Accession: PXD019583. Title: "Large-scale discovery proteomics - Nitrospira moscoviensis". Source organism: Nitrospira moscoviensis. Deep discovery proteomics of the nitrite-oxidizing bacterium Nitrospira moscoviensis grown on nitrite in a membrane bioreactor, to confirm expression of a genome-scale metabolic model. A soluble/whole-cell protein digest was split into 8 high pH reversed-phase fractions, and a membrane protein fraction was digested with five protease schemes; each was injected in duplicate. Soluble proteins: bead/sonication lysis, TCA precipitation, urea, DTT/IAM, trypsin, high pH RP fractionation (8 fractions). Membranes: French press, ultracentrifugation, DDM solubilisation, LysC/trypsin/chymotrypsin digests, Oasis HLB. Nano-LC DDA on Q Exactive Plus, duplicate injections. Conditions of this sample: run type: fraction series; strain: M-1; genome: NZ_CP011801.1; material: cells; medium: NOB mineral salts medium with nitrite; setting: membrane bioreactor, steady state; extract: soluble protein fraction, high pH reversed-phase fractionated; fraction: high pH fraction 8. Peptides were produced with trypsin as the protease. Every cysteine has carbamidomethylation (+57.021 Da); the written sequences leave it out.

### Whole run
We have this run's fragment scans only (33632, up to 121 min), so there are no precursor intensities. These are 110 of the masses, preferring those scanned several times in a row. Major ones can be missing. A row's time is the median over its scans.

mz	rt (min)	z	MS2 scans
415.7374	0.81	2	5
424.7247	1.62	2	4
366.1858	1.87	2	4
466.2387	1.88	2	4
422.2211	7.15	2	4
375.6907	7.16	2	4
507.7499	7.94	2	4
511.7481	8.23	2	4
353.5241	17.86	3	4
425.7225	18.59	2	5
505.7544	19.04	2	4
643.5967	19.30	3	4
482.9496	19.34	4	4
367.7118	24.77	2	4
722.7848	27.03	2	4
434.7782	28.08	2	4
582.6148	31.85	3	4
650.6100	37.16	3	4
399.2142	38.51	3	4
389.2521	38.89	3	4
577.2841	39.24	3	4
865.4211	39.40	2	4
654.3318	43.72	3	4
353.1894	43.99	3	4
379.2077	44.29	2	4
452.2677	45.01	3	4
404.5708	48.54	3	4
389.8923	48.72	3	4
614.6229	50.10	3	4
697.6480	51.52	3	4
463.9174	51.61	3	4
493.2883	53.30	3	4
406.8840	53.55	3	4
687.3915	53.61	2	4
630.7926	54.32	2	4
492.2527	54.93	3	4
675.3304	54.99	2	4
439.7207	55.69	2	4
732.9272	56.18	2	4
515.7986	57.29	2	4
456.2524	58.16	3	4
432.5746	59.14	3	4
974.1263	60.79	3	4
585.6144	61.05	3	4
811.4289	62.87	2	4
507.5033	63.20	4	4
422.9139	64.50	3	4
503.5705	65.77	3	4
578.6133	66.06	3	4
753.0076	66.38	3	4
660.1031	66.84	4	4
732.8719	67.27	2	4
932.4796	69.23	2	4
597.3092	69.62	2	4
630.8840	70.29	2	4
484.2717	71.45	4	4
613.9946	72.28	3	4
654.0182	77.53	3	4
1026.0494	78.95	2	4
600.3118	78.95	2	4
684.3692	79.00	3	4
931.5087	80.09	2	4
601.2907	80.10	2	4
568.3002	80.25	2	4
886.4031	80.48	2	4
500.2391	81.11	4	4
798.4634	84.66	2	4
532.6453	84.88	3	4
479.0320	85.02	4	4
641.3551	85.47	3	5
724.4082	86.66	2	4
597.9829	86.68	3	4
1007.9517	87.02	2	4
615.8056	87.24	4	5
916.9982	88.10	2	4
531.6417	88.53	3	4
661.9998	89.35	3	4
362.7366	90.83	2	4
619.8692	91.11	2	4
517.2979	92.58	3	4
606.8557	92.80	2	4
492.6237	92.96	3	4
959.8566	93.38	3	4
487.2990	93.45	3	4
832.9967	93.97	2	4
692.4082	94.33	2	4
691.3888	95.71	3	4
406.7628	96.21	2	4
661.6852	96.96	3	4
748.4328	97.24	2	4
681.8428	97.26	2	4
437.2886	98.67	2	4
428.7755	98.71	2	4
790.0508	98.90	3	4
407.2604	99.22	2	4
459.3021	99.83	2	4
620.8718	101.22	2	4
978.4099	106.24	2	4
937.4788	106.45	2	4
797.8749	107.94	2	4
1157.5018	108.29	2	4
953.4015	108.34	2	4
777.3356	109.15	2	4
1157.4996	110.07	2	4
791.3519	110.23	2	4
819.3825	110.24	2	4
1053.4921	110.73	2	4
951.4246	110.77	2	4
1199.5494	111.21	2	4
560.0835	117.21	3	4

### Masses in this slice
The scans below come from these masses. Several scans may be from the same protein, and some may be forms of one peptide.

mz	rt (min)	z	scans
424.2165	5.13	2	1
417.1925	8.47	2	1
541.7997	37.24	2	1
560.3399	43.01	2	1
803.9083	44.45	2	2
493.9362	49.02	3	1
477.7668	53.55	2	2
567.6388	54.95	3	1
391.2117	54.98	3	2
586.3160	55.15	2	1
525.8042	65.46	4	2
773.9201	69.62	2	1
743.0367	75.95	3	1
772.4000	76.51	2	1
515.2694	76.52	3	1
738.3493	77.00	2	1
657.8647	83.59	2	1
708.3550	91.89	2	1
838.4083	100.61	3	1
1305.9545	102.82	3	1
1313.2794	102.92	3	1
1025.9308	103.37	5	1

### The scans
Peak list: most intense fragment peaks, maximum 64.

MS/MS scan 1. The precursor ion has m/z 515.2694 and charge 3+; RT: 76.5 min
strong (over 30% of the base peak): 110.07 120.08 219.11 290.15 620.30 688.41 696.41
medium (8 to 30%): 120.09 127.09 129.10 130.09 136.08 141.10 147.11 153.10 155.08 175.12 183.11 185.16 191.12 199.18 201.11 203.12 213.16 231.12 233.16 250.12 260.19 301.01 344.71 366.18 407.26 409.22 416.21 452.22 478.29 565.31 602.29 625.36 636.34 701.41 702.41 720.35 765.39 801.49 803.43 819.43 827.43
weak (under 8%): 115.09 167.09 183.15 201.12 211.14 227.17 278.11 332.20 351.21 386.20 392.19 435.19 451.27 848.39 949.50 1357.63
First choice: KAESFGPMAFAFIK
Probability correct: 0.99
Peaks accounted for: imm(F) at 120.08, y1-H2O at 129.10, y1-NH3 at 130.09, y1 at 147.11, b2-NH3 at 183.11, y2 at 260.19, int AFA at 290.15, int AFI at 332.20, int FAF at 366.18, y3 at 407.26, b4 at 416.21, y4 at 478.29, b6-H2O at 602.29, b6 at 620.30, y5 at 625.36, y6 at 696.41, y7 at 827.43, b8 at 848.39

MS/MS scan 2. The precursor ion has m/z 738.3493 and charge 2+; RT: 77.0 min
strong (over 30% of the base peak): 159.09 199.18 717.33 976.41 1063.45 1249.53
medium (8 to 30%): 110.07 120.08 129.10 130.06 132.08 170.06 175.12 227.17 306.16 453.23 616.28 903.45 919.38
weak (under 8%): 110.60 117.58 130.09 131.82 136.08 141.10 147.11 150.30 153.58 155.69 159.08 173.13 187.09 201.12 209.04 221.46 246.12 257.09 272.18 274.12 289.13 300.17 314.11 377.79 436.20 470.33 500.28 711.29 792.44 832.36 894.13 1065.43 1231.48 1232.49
First choice: IIWSGSDTYFMR
Probability correct: 0.99
Peaks accounted for: imm(F) at 120.08, imm(Y) at 136.08, imm(W) at 159.09, y1 at 175.12, a2 at 199.18, b2 at 227.17, int WS-CO at 246.12, int IW-CO at 272.18, int WS at 274.12, y2-NH3 at 289.13, int IW at 300.17, y2 at 306.16, y3-NH3 at 436.20, y3 at 453.23, y4 at 616.28, y5 at 717.33, y6 at 832.36, y8 at 976.41, y9 at 1063.45, y10-NH3 at 1232.49, y10 at 1249.53

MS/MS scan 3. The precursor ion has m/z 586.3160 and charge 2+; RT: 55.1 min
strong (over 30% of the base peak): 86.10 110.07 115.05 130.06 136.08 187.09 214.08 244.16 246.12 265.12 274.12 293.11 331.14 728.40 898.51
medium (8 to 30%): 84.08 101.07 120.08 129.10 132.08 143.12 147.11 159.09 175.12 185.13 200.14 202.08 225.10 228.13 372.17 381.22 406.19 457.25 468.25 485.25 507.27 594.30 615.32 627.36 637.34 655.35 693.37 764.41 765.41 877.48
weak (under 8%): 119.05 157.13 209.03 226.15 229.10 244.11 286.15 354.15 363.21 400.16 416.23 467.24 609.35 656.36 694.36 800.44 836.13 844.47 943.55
First choice: SWGILFSHPK
Probability correct: 0.99
Peaks accounted for: imm(K-NH3) at 84.08, imm(L/I) at 86.10, imm(H) at 110.07, imm(F) at 120.08, y1-H2O at 129.10, y1 at 147.11, imm(W) at 159.09, y2-H2O at 226.15, y2 at 244.16, a2 at 246.12, b2 at 274.12, b3 at 331.14, int FSH-H2O at 354.15, y3-H2O at 363.21, int FSH at 372.17, y3 at 381.22, y4 at 468.25, int LFSH at 485.25, y5 at 615.32, y6 at 728.40, y8 at 898.51

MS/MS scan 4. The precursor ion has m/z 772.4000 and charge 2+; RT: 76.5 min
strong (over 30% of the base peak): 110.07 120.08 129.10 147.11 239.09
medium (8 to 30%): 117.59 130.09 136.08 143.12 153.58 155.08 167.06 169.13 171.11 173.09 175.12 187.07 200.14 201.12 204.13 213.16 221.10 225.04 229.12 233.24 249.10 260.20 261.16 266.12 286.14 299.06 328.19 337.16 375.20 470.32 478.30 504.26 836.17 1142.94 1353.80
Same neutral mass as scan 1, at another charge and at about the same time. Shared peaks include that scan's y1, y2 and y4.
First choice: KAESFGPMAFAFIK
Probability correct: 0.90
Peaks accounted for: imm(F) at 120.08, y1-H2O at 129.10, y1-NH3 at 130.09, y1 at 147.11, b2 at 200.14, y2 at 260.20, y4 at 478.30

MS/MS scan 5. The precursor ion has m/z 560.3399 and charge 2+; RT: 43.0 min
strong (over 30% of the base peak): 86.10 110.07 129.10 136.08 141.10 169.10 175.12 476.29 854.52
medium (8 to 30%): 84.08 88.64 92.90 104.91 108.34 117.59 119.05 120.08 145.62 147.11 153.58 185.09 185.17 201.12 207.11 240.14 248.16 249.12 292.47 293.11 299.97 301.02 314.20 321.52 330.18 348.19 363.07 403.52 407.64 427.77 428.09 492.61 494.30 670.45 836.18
First choice: PAPPSPLVITK
Probability correct: 0.99
Peaks accounted for: imm(K-NH3) at 84.08, imm(L/I) at 86.10, y1-H2O at 129.10, a2 at 141.10, y1 at 147.11, b2 at 169.10, y2 at 248.16, int VIT at 314.20, y8^2+ at 427.77, y9^2+ at 476.29, y6 at 670.45, y8 at 854.52

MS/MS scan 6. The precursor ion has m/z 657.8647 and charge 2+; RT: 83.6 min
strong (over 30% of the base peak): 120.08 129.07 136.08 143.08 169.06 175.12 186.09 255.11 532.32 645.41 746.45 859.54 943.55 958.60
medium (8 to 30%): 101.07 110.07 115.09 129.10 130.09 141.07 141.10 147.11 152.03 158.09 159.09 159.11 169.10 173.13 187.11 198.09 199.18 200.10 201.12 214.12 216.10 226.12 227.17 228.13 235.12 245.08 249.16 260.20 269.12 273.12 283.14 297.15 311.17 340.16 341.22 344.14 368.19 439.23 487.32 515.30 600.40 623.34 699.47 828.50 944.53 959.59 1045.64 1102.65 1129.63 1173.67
First choice: GQSVDEVLNLLK
Probability correct: 0.99
Peaks accounted for: imm(Q) at 101.07, y1-H2O at 129.10, y1-NH3 at 130.09, y1 at 147.11, a2 at 158.09, b2-NH3 at 169.06, b2 at 186.09, b3-H2O at 255.11, y2 at 260.20, b3 at 273.12, int LNL at 341.22, int VDE at 344.14, y4 at 487.32, y5 at 600.40, y6 at 699.47, y7 at 828.50, y8 at 943.55, y10 at 1129.63
Probably mixed in: AAAGSVLTLPIFR, charge 2, m/z 658.39; its peaks: b2 at 143.08, y1 at 175.12, b3 at 214.12, y4 at 532.32, y5 at 645.41, y6 at 746.45, y7 at 859.54, y8 at 958.60, y9 at 1045.64, y10 at 1102.65

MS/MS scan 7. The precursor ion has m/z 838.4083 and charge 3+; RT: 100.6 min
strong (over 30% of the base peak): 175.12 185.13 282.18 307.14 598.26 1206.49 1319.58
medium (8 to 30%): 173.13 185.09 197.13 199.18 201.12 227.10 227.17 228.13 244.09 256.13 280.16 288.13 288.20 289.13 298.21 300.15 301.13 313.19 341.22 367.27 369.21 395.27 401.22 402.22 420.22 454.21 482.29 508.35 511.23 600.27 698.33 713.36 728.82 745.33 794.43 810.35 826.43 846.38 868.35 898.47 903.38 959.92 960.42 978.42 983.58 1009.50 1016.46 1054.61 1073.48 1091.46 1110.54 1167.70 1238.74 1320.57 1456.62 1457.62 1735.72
First choice: ISPALIIADYHLDNMTFSGFCK
Probability correct: 0.99
Peaks accounted for: a2 at 173.13, b2 at 201.12, int SPA at 256.13, b3-H2O at 280.16, int PAL at 282.18, y2-H2O at 289.13, int ALI at 298.21, int IAD at 300.15, y2 at 307.14, a4 at 341.22, b4 at 369.21, int PALI at 395.27, y3 at 454.21, b5 at 482.29, int PALII at 508.35, y4 at 511.23, y5 at 598.26, y12^2+ at 728.82, y6 at 745.33, y13^2+ at 810.35, y7 at 846.38, y15^2+ at 903.38, y16^2+ at 959.92, y16^2+ 13C at 960.42, y17^2+ at 1016.46, y9 at 1091.46, y10 at 1206.49, y11 at 1319.58, y12 at 1456.62, y12 13C at 1457.62

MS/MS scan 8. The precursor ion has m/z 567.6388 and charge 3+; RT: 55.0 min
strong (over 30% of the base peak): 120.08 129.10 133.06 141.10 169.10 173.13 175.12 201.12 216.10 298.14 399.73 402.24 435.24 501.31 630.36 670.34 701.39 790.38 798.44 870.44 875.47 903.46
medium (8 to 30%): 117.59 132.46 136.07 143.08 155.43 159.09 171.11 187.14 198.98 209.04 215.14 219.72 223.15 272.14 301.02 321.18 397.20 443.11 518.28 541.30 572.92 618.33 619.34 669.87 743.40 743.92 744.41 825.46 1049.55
First choice: NTFVRN(+0.98)GIPAEVINR
Probability correct: 0.95
Peaks accounted for: imm(F) at 120.08, int PA-CO at 141.10, int PA at 169.10, int GI at 171.11, y1 at 175.12, b2 at 216.10, y2-NH3 at 272.14, int PAE at 298.14, int PAEV at 397.20, y7^2+ at 399.73, y3 at 402.24, y4 at 501.31, b5 at 618.33, y5 at 630.36, y12^2+ at 669.87, y6 at 701.39, y13^2+ at 743.40, b7 at 790.38, y7 at 798.44, a8 at 875.47, b8 at 903.46

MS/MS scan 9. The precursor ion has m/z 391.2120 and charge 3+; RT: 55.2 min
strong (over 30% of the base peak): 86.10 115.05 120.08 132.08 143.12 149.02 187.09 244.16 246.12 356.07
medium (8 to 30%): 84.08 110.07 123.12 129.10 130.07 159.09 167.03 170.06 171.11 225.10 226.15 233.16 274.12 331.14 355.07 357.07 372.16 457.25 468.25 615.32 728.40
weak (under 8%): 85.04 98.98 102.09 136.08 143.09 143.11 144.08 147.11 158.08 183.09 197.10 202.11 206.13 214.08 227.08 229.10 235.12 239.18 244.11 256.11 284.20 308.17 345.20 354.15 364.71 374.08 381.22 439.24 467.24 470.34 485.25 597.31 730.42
Same neutral mass as scan 3, in a different charge state and at about the same time. Recurring here: that scan's b2, b3, y1, y2, y3, y4, y5 and y6.
First choice: SWGILFSHPK
Probability correct: 0.98
Peaks accounted for: imm(K-NH3) at 84.08, imm(L/I) at 86.10, imm(H) at 110.07, imm(F) at 120.08, y1-H2O at 129.10, y1 at 147.11, imm(W) at 159.09, y2-H2O at 226.15, y2 at 244.16, a2 at 246.12, b2-H2O at 256.11, b2 at 274.12, int GIL at 284.20, y5^2+ at 308.17, b3 at 331.14, int FSH-H2O at 354.15, y6^2+ at 364.71, int FSH at 372.16, y3 at 381.22, y4 at 468.25, int LFSH at 485.25, y5-H2O at 597.31, y5 at 615.32, y6 at 728.40

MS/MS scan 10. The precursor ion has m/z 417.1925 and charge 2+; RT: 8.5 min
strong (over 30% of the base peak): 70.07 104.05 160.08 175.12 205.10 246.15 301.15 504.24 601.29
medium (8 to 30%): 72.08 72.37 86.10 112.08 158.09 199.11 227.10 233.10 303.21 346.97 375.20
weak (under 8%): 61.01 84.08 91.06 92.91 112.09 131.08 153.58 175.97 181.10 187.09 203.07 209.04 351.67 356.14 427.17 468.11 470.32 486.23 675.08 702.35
First choice: MTPEEAR
Probability correct: 0.99
Peaks accounted for: imm(P) at 70.07, imm(M) at 104.05, imm(R-NH3) at 112.09, y1-NH3 at 158.09, y1 at 175.12, int TP-H2O at 181.10, int TP at 199.11, a2 at 205.10, int PE at 227.10, b2 at 233.10, y2 at 246.15, y5^2+ at 301.15, y6^2+ at 351.67, int PEE at 356.14, y3 at 375.20, y4-H2O at 486.23, y4 at 504.24, y5 at 601.29, y6 at 702.35

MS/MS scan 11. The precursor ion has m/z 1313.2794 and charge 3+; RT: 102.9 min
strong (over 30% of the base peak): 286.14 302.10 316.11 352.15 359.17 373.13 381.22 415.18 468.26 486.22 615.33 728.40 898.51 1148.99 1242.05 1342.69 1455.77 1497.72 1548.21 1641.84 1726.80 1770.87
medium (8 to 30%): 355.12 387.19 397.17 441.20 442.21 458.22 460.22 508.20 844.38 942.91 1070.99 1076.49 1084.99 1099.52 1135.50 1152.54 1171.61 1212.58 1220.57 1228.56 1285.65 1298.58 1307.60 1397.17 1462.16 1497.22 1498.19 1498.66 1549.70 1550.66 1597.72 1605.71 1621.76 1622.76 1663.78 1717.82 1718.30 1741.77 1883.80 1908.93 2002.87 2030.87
Relative to scan 3, the neutral mass is about 2766.20 Da heavier. Recurring here: that scan's y3, y4, y5, y6 and y8.
First choice: LGDEAPNFTAETTEGTINFHEWLGNSWGILFSHPK, carrying a sodium ion in place of a proton (+21.982 Da) at an undetermined site
Probability correct: 0.90
Peaks accounted for: b3 at 286.14, int GDE at 302.10, int DEA at 316.11, int PNF at 359.17, int GDEA at 373.13, y3 at 381.22, a4 at 387.19, b4-H2O at 397.17, b4 at 415.18, a5 at 458.22, int PNFT at 460.22, y4 at 468.26, b5 at 486.22, y5 at 615.33, y6 at 728.40, b8 at 844.38, y8 at 898.51, b21^2+ at 1148.99, y10 at 1171.61, b12-H2O at 1228.56, b22^2+ at 1242.05, y11 at 1285.65, b23^2+ at 1298.58, prec-NH3^3+ at 1307.60, y12 at 1342.69, y24^2+ at 1397.17, y13 at 1455.77, y26^2+ at 1497.22, y26^2+ 13C at 1497.72, b14 at 1498.66, b29^2+ at 1605.71, y14 at 1641.84, y30-H2O^2+ at 1717.82, y30-NH3^2+ at 1718.30, y30^2+ at 1726.80, y15 at 1770.87, b18 at 1883.80, b19 at 2030.87

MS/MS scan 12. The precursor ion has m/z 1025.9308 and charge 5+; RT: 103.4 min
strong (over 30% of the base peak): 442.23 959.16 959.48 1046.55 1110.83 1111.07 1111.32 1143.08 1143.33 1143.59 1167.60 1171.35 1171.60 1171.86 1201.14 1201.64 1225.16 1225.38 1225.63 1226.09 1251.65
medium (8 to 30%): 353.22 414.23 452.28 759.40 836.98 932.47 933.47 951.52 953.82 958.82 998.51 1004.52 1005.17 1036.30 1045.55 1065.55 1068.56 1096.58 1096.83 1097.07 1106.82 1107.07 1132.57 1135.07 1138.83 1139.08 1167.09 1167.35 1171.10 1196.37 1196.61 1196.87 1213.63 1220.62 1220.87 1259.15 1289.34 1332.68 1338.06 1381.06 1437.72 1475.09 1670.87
First choice: none found

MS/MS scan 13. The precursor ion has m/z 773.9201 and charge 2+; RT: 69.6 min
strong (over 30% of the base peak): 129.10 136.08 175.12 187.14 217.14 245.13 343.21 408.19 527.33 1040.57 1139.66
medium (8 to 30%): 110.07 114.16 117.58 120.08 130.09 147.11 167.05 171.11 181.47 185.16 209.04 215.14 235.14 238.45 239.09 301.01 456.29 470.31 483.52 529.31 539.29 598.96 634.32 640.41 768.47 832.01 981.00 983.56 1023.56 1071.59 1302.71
First choice: MLYVGNTQIALPAR
Probability correct: 0.99
Peaks accounted for: imm(Y) at 136.08, y1 at 175.12, a2 at 217.14, b2 at 245.13, y3 at 343.21, b3 at 408.19, y4 at 456.29, y5 at 527.33, y6 at 640.41, y7 at 768.47, y9 at 983.56, y10-NH3 at 1023.56, y10 at 1040.57, y11 at 1139.66, y12 at 1302.71

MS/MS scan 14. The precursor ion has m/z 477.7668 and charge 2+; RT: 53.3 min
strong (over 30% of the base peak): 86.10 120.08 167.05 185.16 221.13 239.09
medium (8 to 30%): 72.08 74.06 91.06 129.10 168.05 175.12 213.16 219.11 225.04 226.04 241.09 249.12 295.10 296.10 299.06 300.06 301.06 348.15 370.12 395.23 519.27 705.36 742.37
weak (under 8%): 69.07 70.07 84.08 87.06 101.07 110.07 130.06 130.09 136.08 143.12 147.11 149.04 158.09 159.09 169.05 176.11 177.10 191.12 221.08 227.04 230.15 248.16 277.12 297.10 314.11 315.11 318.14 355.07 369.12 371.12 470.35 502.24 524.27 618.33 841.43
First choice: IVAFEFTK
Probability correct: 0.99
Peaks accounted for: imm(V) at 72.08, imm(T) at 74.06, imm(K-NH3) at 84.08, imm(L/I) at 86.10, imm(F) at 120.08, y1-H2O at 129.10, y1-NH3 at 130.09, y1 at 147.11, a2 at 185.16, b2 at 213.16, y2-H2O at 230.15, y2 at 248.16, int AFE at 348.15, y3 at 395.23, y4 at 524.27, y6 at 742.37

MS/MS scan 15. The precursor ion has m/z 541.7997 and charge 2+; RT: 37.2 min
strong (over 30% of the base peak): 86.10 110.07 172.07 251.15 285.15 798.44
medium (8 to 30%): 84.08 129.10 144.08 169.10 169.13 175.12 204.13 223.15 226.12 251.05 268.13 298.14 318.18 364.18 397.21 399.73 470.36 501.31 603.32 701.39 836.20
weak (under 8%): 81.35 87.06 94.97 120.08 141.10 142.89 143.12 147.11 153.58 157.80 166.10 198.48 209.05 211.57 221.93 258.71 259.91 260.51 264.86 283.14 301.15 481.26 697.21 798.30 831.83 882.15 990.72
Against scan 8, this peptide measures about 618.31 Da lighter. Recurring here: scan 8's y1, y4, y6, y7 and y7^2+. Moved by the same mass: that scan's b7 to 172.07 (b2 here), b8 to 285.15 (b3 here).
First choice: NGIPAEVINR
Probability correct: 0.99
Peaks accounted for: imm(L/I) at 86.10, a1 at 87.06, int PA-CO at 141.10, a2 at 144.08, int PA at 169.10, b2 at 172.07, y1 at 175.12, b3-NH3 at 268.13, b3 at 285.15, int PAE at 298.14, int PAEV at 397.21, y7^2+ at 399.73, y4 at 501.31, y6 at 701.39, y7 at 798.44

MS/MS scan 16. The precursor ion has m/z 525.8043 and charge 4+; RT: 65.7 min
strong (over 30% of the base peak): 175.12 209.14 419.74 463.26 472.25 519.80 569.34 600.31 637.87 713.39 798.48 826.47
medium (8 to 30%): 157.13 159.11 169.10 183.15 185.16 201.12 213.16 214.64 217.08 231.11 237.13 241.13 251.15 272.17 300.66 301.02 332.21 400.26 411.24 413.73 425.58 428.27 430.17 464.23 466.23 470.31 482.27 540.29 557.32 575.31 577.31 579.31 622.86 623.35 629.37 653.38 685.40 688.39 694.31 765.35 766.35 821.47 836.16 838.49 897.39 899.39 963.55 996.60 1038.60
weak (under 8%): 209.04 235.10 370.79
First choice: TRVDQLIHVLSPAIERPR
Probability correct: 0.99
Peaks accounted for: int PA at 169.10, y1 at 175.12, int VL-CO at 185.16, int LS at 201.12, int HV-CO at 209.14, int VL at 213.16, y3^2+ at 214.64, int HV at 237.13, b2-NH3 at 241.13, int IH at 251.15, y2 at 272.17, b5^2+ at 300.66, y3-NH3 at 411.24, y7^2+ at 419.74, y11^3+ at 425.58, y3 at 428.27, y8^2+ at 463.26, b4 at 472.25, b8^2+ at 482.27, y9^2+ at 519.80, y4-NH3 at 540.29, y4 at 557.32, y10^2+ at 569.34, b5 at 600.31, b11-H2O^2+ at 622.86, b11-NH3^2+ at 623.35, y11^2+ at 637.87, y5-NH3 at 653.38, y12-H2O^2+ at 685.40, b6 at 713.39, a7 at 798.48, y7-NH3 at 821.47, b7 at 826.47, y7 at 838.49, b8 at 963.55, y9 at 1038.60
Probably mixed in: AADEHGLAMVLTGMR, charge 3, m/z 524.59; its peaks: y4 at 464.23, y5 at 577.31, b7 at 694.31, b8 at 765.35

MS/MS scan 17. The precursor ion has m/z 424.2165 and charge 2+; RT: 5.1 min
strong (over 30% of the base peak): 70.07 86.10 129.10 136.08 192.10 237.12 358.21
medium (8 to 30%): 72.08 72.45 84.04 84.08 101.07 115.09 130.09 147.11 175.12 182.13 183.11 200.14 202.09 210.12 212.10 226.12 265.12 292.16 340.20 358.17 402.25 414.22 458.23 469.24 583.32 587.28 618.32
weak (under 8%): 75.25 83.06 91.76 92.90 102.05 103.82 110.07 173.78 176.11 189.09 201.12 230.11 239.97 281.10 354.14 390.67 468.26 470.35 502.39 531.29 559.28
First choice: YTPQPNK
Probability correct: 0.90
Peaks accounted for: imm(P) at 70.07, imm(Q-NH3) at 84.04, imm(K-NH3) at 84.08, imm(Q) at 101.07, y1-H2O at 129.10, y1-NH3 at 130.09, imm(Y) at 136.08, y1 at 147.11, int PN at 212.10, int PQ at 226.12, a2 at 237.12, b2 at 265.12, y5^2+ at 292.16, y3-H2O at 340.20, y3 at 358.21, y4-H2O at 468.26, y4-NH3 at 469.24, a5 at 559.28, y5 at 583.32, b5 at 587.28

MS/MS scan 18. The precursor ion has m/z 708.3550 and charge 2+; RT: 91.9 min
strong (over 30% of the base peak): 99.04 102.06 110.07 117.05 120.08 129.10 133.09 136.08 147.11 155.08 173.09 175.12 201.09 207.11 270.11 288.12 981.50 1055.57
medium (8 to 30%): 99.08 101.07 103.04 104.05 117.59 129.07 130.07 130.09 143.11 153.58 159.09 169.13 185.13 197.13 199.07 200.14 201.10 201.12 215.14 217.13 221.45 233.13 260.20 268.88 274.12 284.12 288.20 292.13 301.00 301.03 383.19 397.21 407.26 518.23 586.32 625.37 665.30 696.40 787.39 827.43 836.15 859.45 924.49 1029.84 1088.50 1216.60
Compared with scan 1, the neutral mass is about 128.09 Da lighter. Recurring here: scan 1's y1, y2, y3, y5, y6 and y7. Moved by the same mass: that scan's b4 to 288.12 (b3 here).
First choice: AESFGPMAFAFIK
Probability correct: 0.99
Peaks accounted for: imm(E) at 102.06, imm(M) at 104.05, imm(F) at 120.08, y1-H2O at 129.10, y1-NH3 at 130.09, y1 at 147.11, a2 at 173.09, b2 at 201.09, y2 at 260.20, b3-H2O at 270.11, b3 at 288.12, int SFG at 292.13, y3 at 407.26, y5 at 625.37, y6 at 696.40, y7 at 827.43, y8 at 924.49, y9 at 981.50

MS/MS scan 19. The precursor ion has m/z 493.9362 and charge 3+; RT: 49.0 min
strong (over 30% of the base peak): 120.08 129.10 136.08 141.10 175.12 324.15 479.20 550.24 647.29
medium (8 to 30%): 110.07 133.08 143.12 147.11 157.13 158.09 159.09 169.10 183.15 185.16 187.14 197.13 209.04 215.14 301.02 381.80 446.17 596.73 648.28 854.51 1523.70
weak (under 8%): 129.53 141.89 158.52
First choice: IKLTLTYPASCGR
Probability correct: 0.90
Peaks accounted for: imm(Y) at 136.08, int PA-CO at 141.10, y1-NH3 at 158.09, int PA at 169.10, y1 at 175.12, int LT-CO at 187.14, int LT-H2O at 197.13, int LT at 215.14, y6^2+ at 324.15, y4 at 479.20, y5 at 550.24, y6 at 647.29

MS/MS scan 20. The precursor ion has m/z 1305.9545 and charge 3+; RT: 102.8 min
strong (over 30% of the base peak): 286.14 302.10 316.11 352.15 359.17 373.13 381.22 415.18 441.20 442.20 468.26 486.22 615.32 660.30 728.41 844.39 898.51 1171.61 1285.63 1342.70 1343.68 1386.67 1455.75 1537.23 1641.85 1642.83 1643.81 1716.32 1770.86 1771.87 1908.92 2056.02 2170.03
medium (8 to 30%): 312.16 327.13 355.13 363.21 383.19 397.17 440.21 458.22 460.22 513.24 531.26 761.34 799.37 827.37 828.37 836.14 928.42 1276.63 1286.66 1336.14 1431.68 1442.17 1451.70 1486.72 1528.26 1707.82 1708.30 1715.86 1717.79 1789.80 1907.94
Compared with scan 11, the neutral mass is about 21.97 Da lighter. Shared peaks include that scan's y5, y6, y8, y10, y12, y13, y14 and y15.
First choice: LGDEAPNFTAETTEGTINFHEWLGNSWGILFSHPK
Probability correct: 0.90
Peaks accounted for: b3 at 286.14, int GDE at 302.10, int DEA at 316.11, int PNF at 359.17, int GDEA at 373.13, y3 at 381.22, b4-H2O at 397.17, b4 at 415.18, a5 at 458.22, int PNFT at 460.22, y4 at 468.26, b5 at 486.22, int PNFTA at 531.26, y5 at 615.32, int PNFTAE at 660.30, y6 at 728.41, b8 at 844.39, y8 at 898.51, y10 at 1171.61, y22-NH3^2+ at 1276.63, y12 at 1342.70, y25-NH3^2+ at 1442.17, y13 at 1455.75, y27-NH3^2+ at 1528.26, y14 at 1641.85, y30^2+ at 1715.86, b31-NH3^2+ at 1716.32, y15 at 1770.86, y15 13C at 1771.87, y16 at 1907.94

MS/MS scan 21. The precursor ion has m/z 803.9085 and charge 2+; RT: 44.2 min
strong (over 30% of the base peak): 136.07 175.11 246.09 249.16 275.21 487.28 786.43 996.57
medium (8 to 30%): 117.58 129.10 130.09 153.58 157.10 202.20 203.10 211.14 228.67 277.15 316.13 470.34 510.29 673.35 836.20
First choice: TTMNYPIIADPDKK
Probability correct: 0.90
Peaks accounted for: y1-H2O at 129.10, y1-NH3 at 130.09, imm(Y) at 136.07, a2 at 175.11, b2 at 203.10, int PI at 211.14, int MN at 246.09, y2 at 275.21, b3-H2O at 316.13, y4 at 487.28, int PIIAD at 510.29, y6 at 673.35, y7 at 786.43, y9 at 996.57

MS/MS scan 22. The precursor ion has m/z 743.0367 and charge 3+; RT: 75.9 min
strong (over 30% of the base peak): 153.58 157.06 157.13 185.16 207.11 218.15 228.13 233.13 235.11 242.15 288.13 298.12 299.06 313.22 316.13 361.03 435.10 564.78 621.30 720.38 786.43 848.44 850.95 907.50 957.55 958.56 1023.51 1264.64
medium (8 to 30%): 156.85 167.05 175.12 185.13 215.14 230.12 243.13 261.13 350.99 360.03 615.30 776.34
First choice: AYLEGTNTLGPYVQVSCNIK
Probability correct: 0.90
Peaks accounted for: a2 at 207.11, b2 at 235.11, y5 at 621.30, y6 at 720.38, y7 at 848.44, y11 at 1264.64

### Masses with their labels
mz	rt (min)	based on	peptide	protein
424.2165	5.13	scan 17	YTPQPNK	bcp3
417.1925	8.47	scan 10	MTPEEAR	Uncharacterized protein (A0A0K2GBS0)
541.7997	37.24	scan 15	NGIPAEVINR	Methyltransferase FkbM domain-containing protein (A0A0K2GG09)
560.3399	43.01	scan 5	PAPPSPLVITK	DUF155 domain-containing protein (A0A0K2GKD1)
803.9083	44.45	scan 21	TTMNYPIIADPDKK	bcp3
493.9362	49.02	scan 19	IKLTLTYPASCGR	bcp3
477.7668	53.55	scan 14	IVAFEFTK	Methyltransferase FkbM domain-containing protein (A0A0K2GG09)
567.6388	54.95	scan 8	NTFVRN(+0.98)GIPAEVINR	Methyltransferase FkbM domain-containing protein (A0A0K2GG09)
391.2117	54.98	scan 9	SWGILFSHPK	bcp3
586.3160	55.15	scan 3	SWGILFSHPK	bcp3
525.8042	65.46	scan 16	TRVDQLIHVLSPAIERPR	DUF155 domain-containing protein (A0A0K2GKD1)
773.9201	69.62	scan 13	MLYVGNTQIALPAR	Methyltransferase FkbM domain-containing protein (A0A0K2GG09)
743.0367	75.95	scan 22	AYLEGTNTLGPYVQVSCNIK	Uncharacterized protein (A0A0K2GBS0)
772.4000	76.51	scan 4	KAESFGPMAFAFIK	Uncharacterized protein (A0A0K2GBS0)
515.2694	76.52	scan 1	KAESFGPMAFAFIK	Uncharacterized protein (A0A0K2GBS0)
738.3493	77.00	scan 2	IIWSGSDTYFMR	Methyltransferase FkbM domain-containing protein (A0A0K2GG09)
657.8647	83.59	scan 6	GQSVDEVLNLLK	Methyltransferase FkbM domain-containing protein (A0A0K2GG09)
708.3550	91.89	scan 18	AESFGPMAFAFIK	Uncharacterized protein (A0A0K2GBS0)
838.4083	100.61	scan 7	ISPALIIADYHLDNMTFSGFCK	Putative Response regulator, CheY like (Modular protein) (A0A0K2GE55)
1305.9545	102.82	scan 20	LGDEAPNFTAETTEGTINFHEWLGNSWGILFSHPK	bcp3
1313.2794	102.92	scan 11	LGDEAPNFTAETTEGTINFHEWLGNSWGILFSHPK, carrying a sodium ion in place of a proton (+21.982 Da) at an undetermined site	bcp3
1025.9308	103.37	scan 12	unknown	-

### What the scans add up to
- Scans 1, 4, 10, 18 and 22: 4 peptides of Uncharacterized protein (NITMOv2_1981, A0A0K2GBS0). These scans cover residues 1-7, 20-33 and 291-310 of its 419 residues.
- Scans 2, 6, 8, 13, 14 and 15: 6 peptides of Methyltransferase FkbM domain-containing protein (NITMOv2_3503, A0A0K2GG09). These scans cover residues 14-27, 96-103, 111-125, 202-213 and 219-230 of its 232 residues.
- Scans 3, 9, 11, 17, 19, 20 and 21: 5 peptides of Peroxiredoxin (bcp3, A0A0K2GCR5). These scans cover residues 5-39, 90-103, 133-145 and 205-211 of its 211 residues.
- Scans 5 and 16: 2 peptides of DUF155 domain-containing protein (NITMOv2_4718, A0A0K2GKD1). These scans cover residues 2-12 and 126-143 of its 369 residues.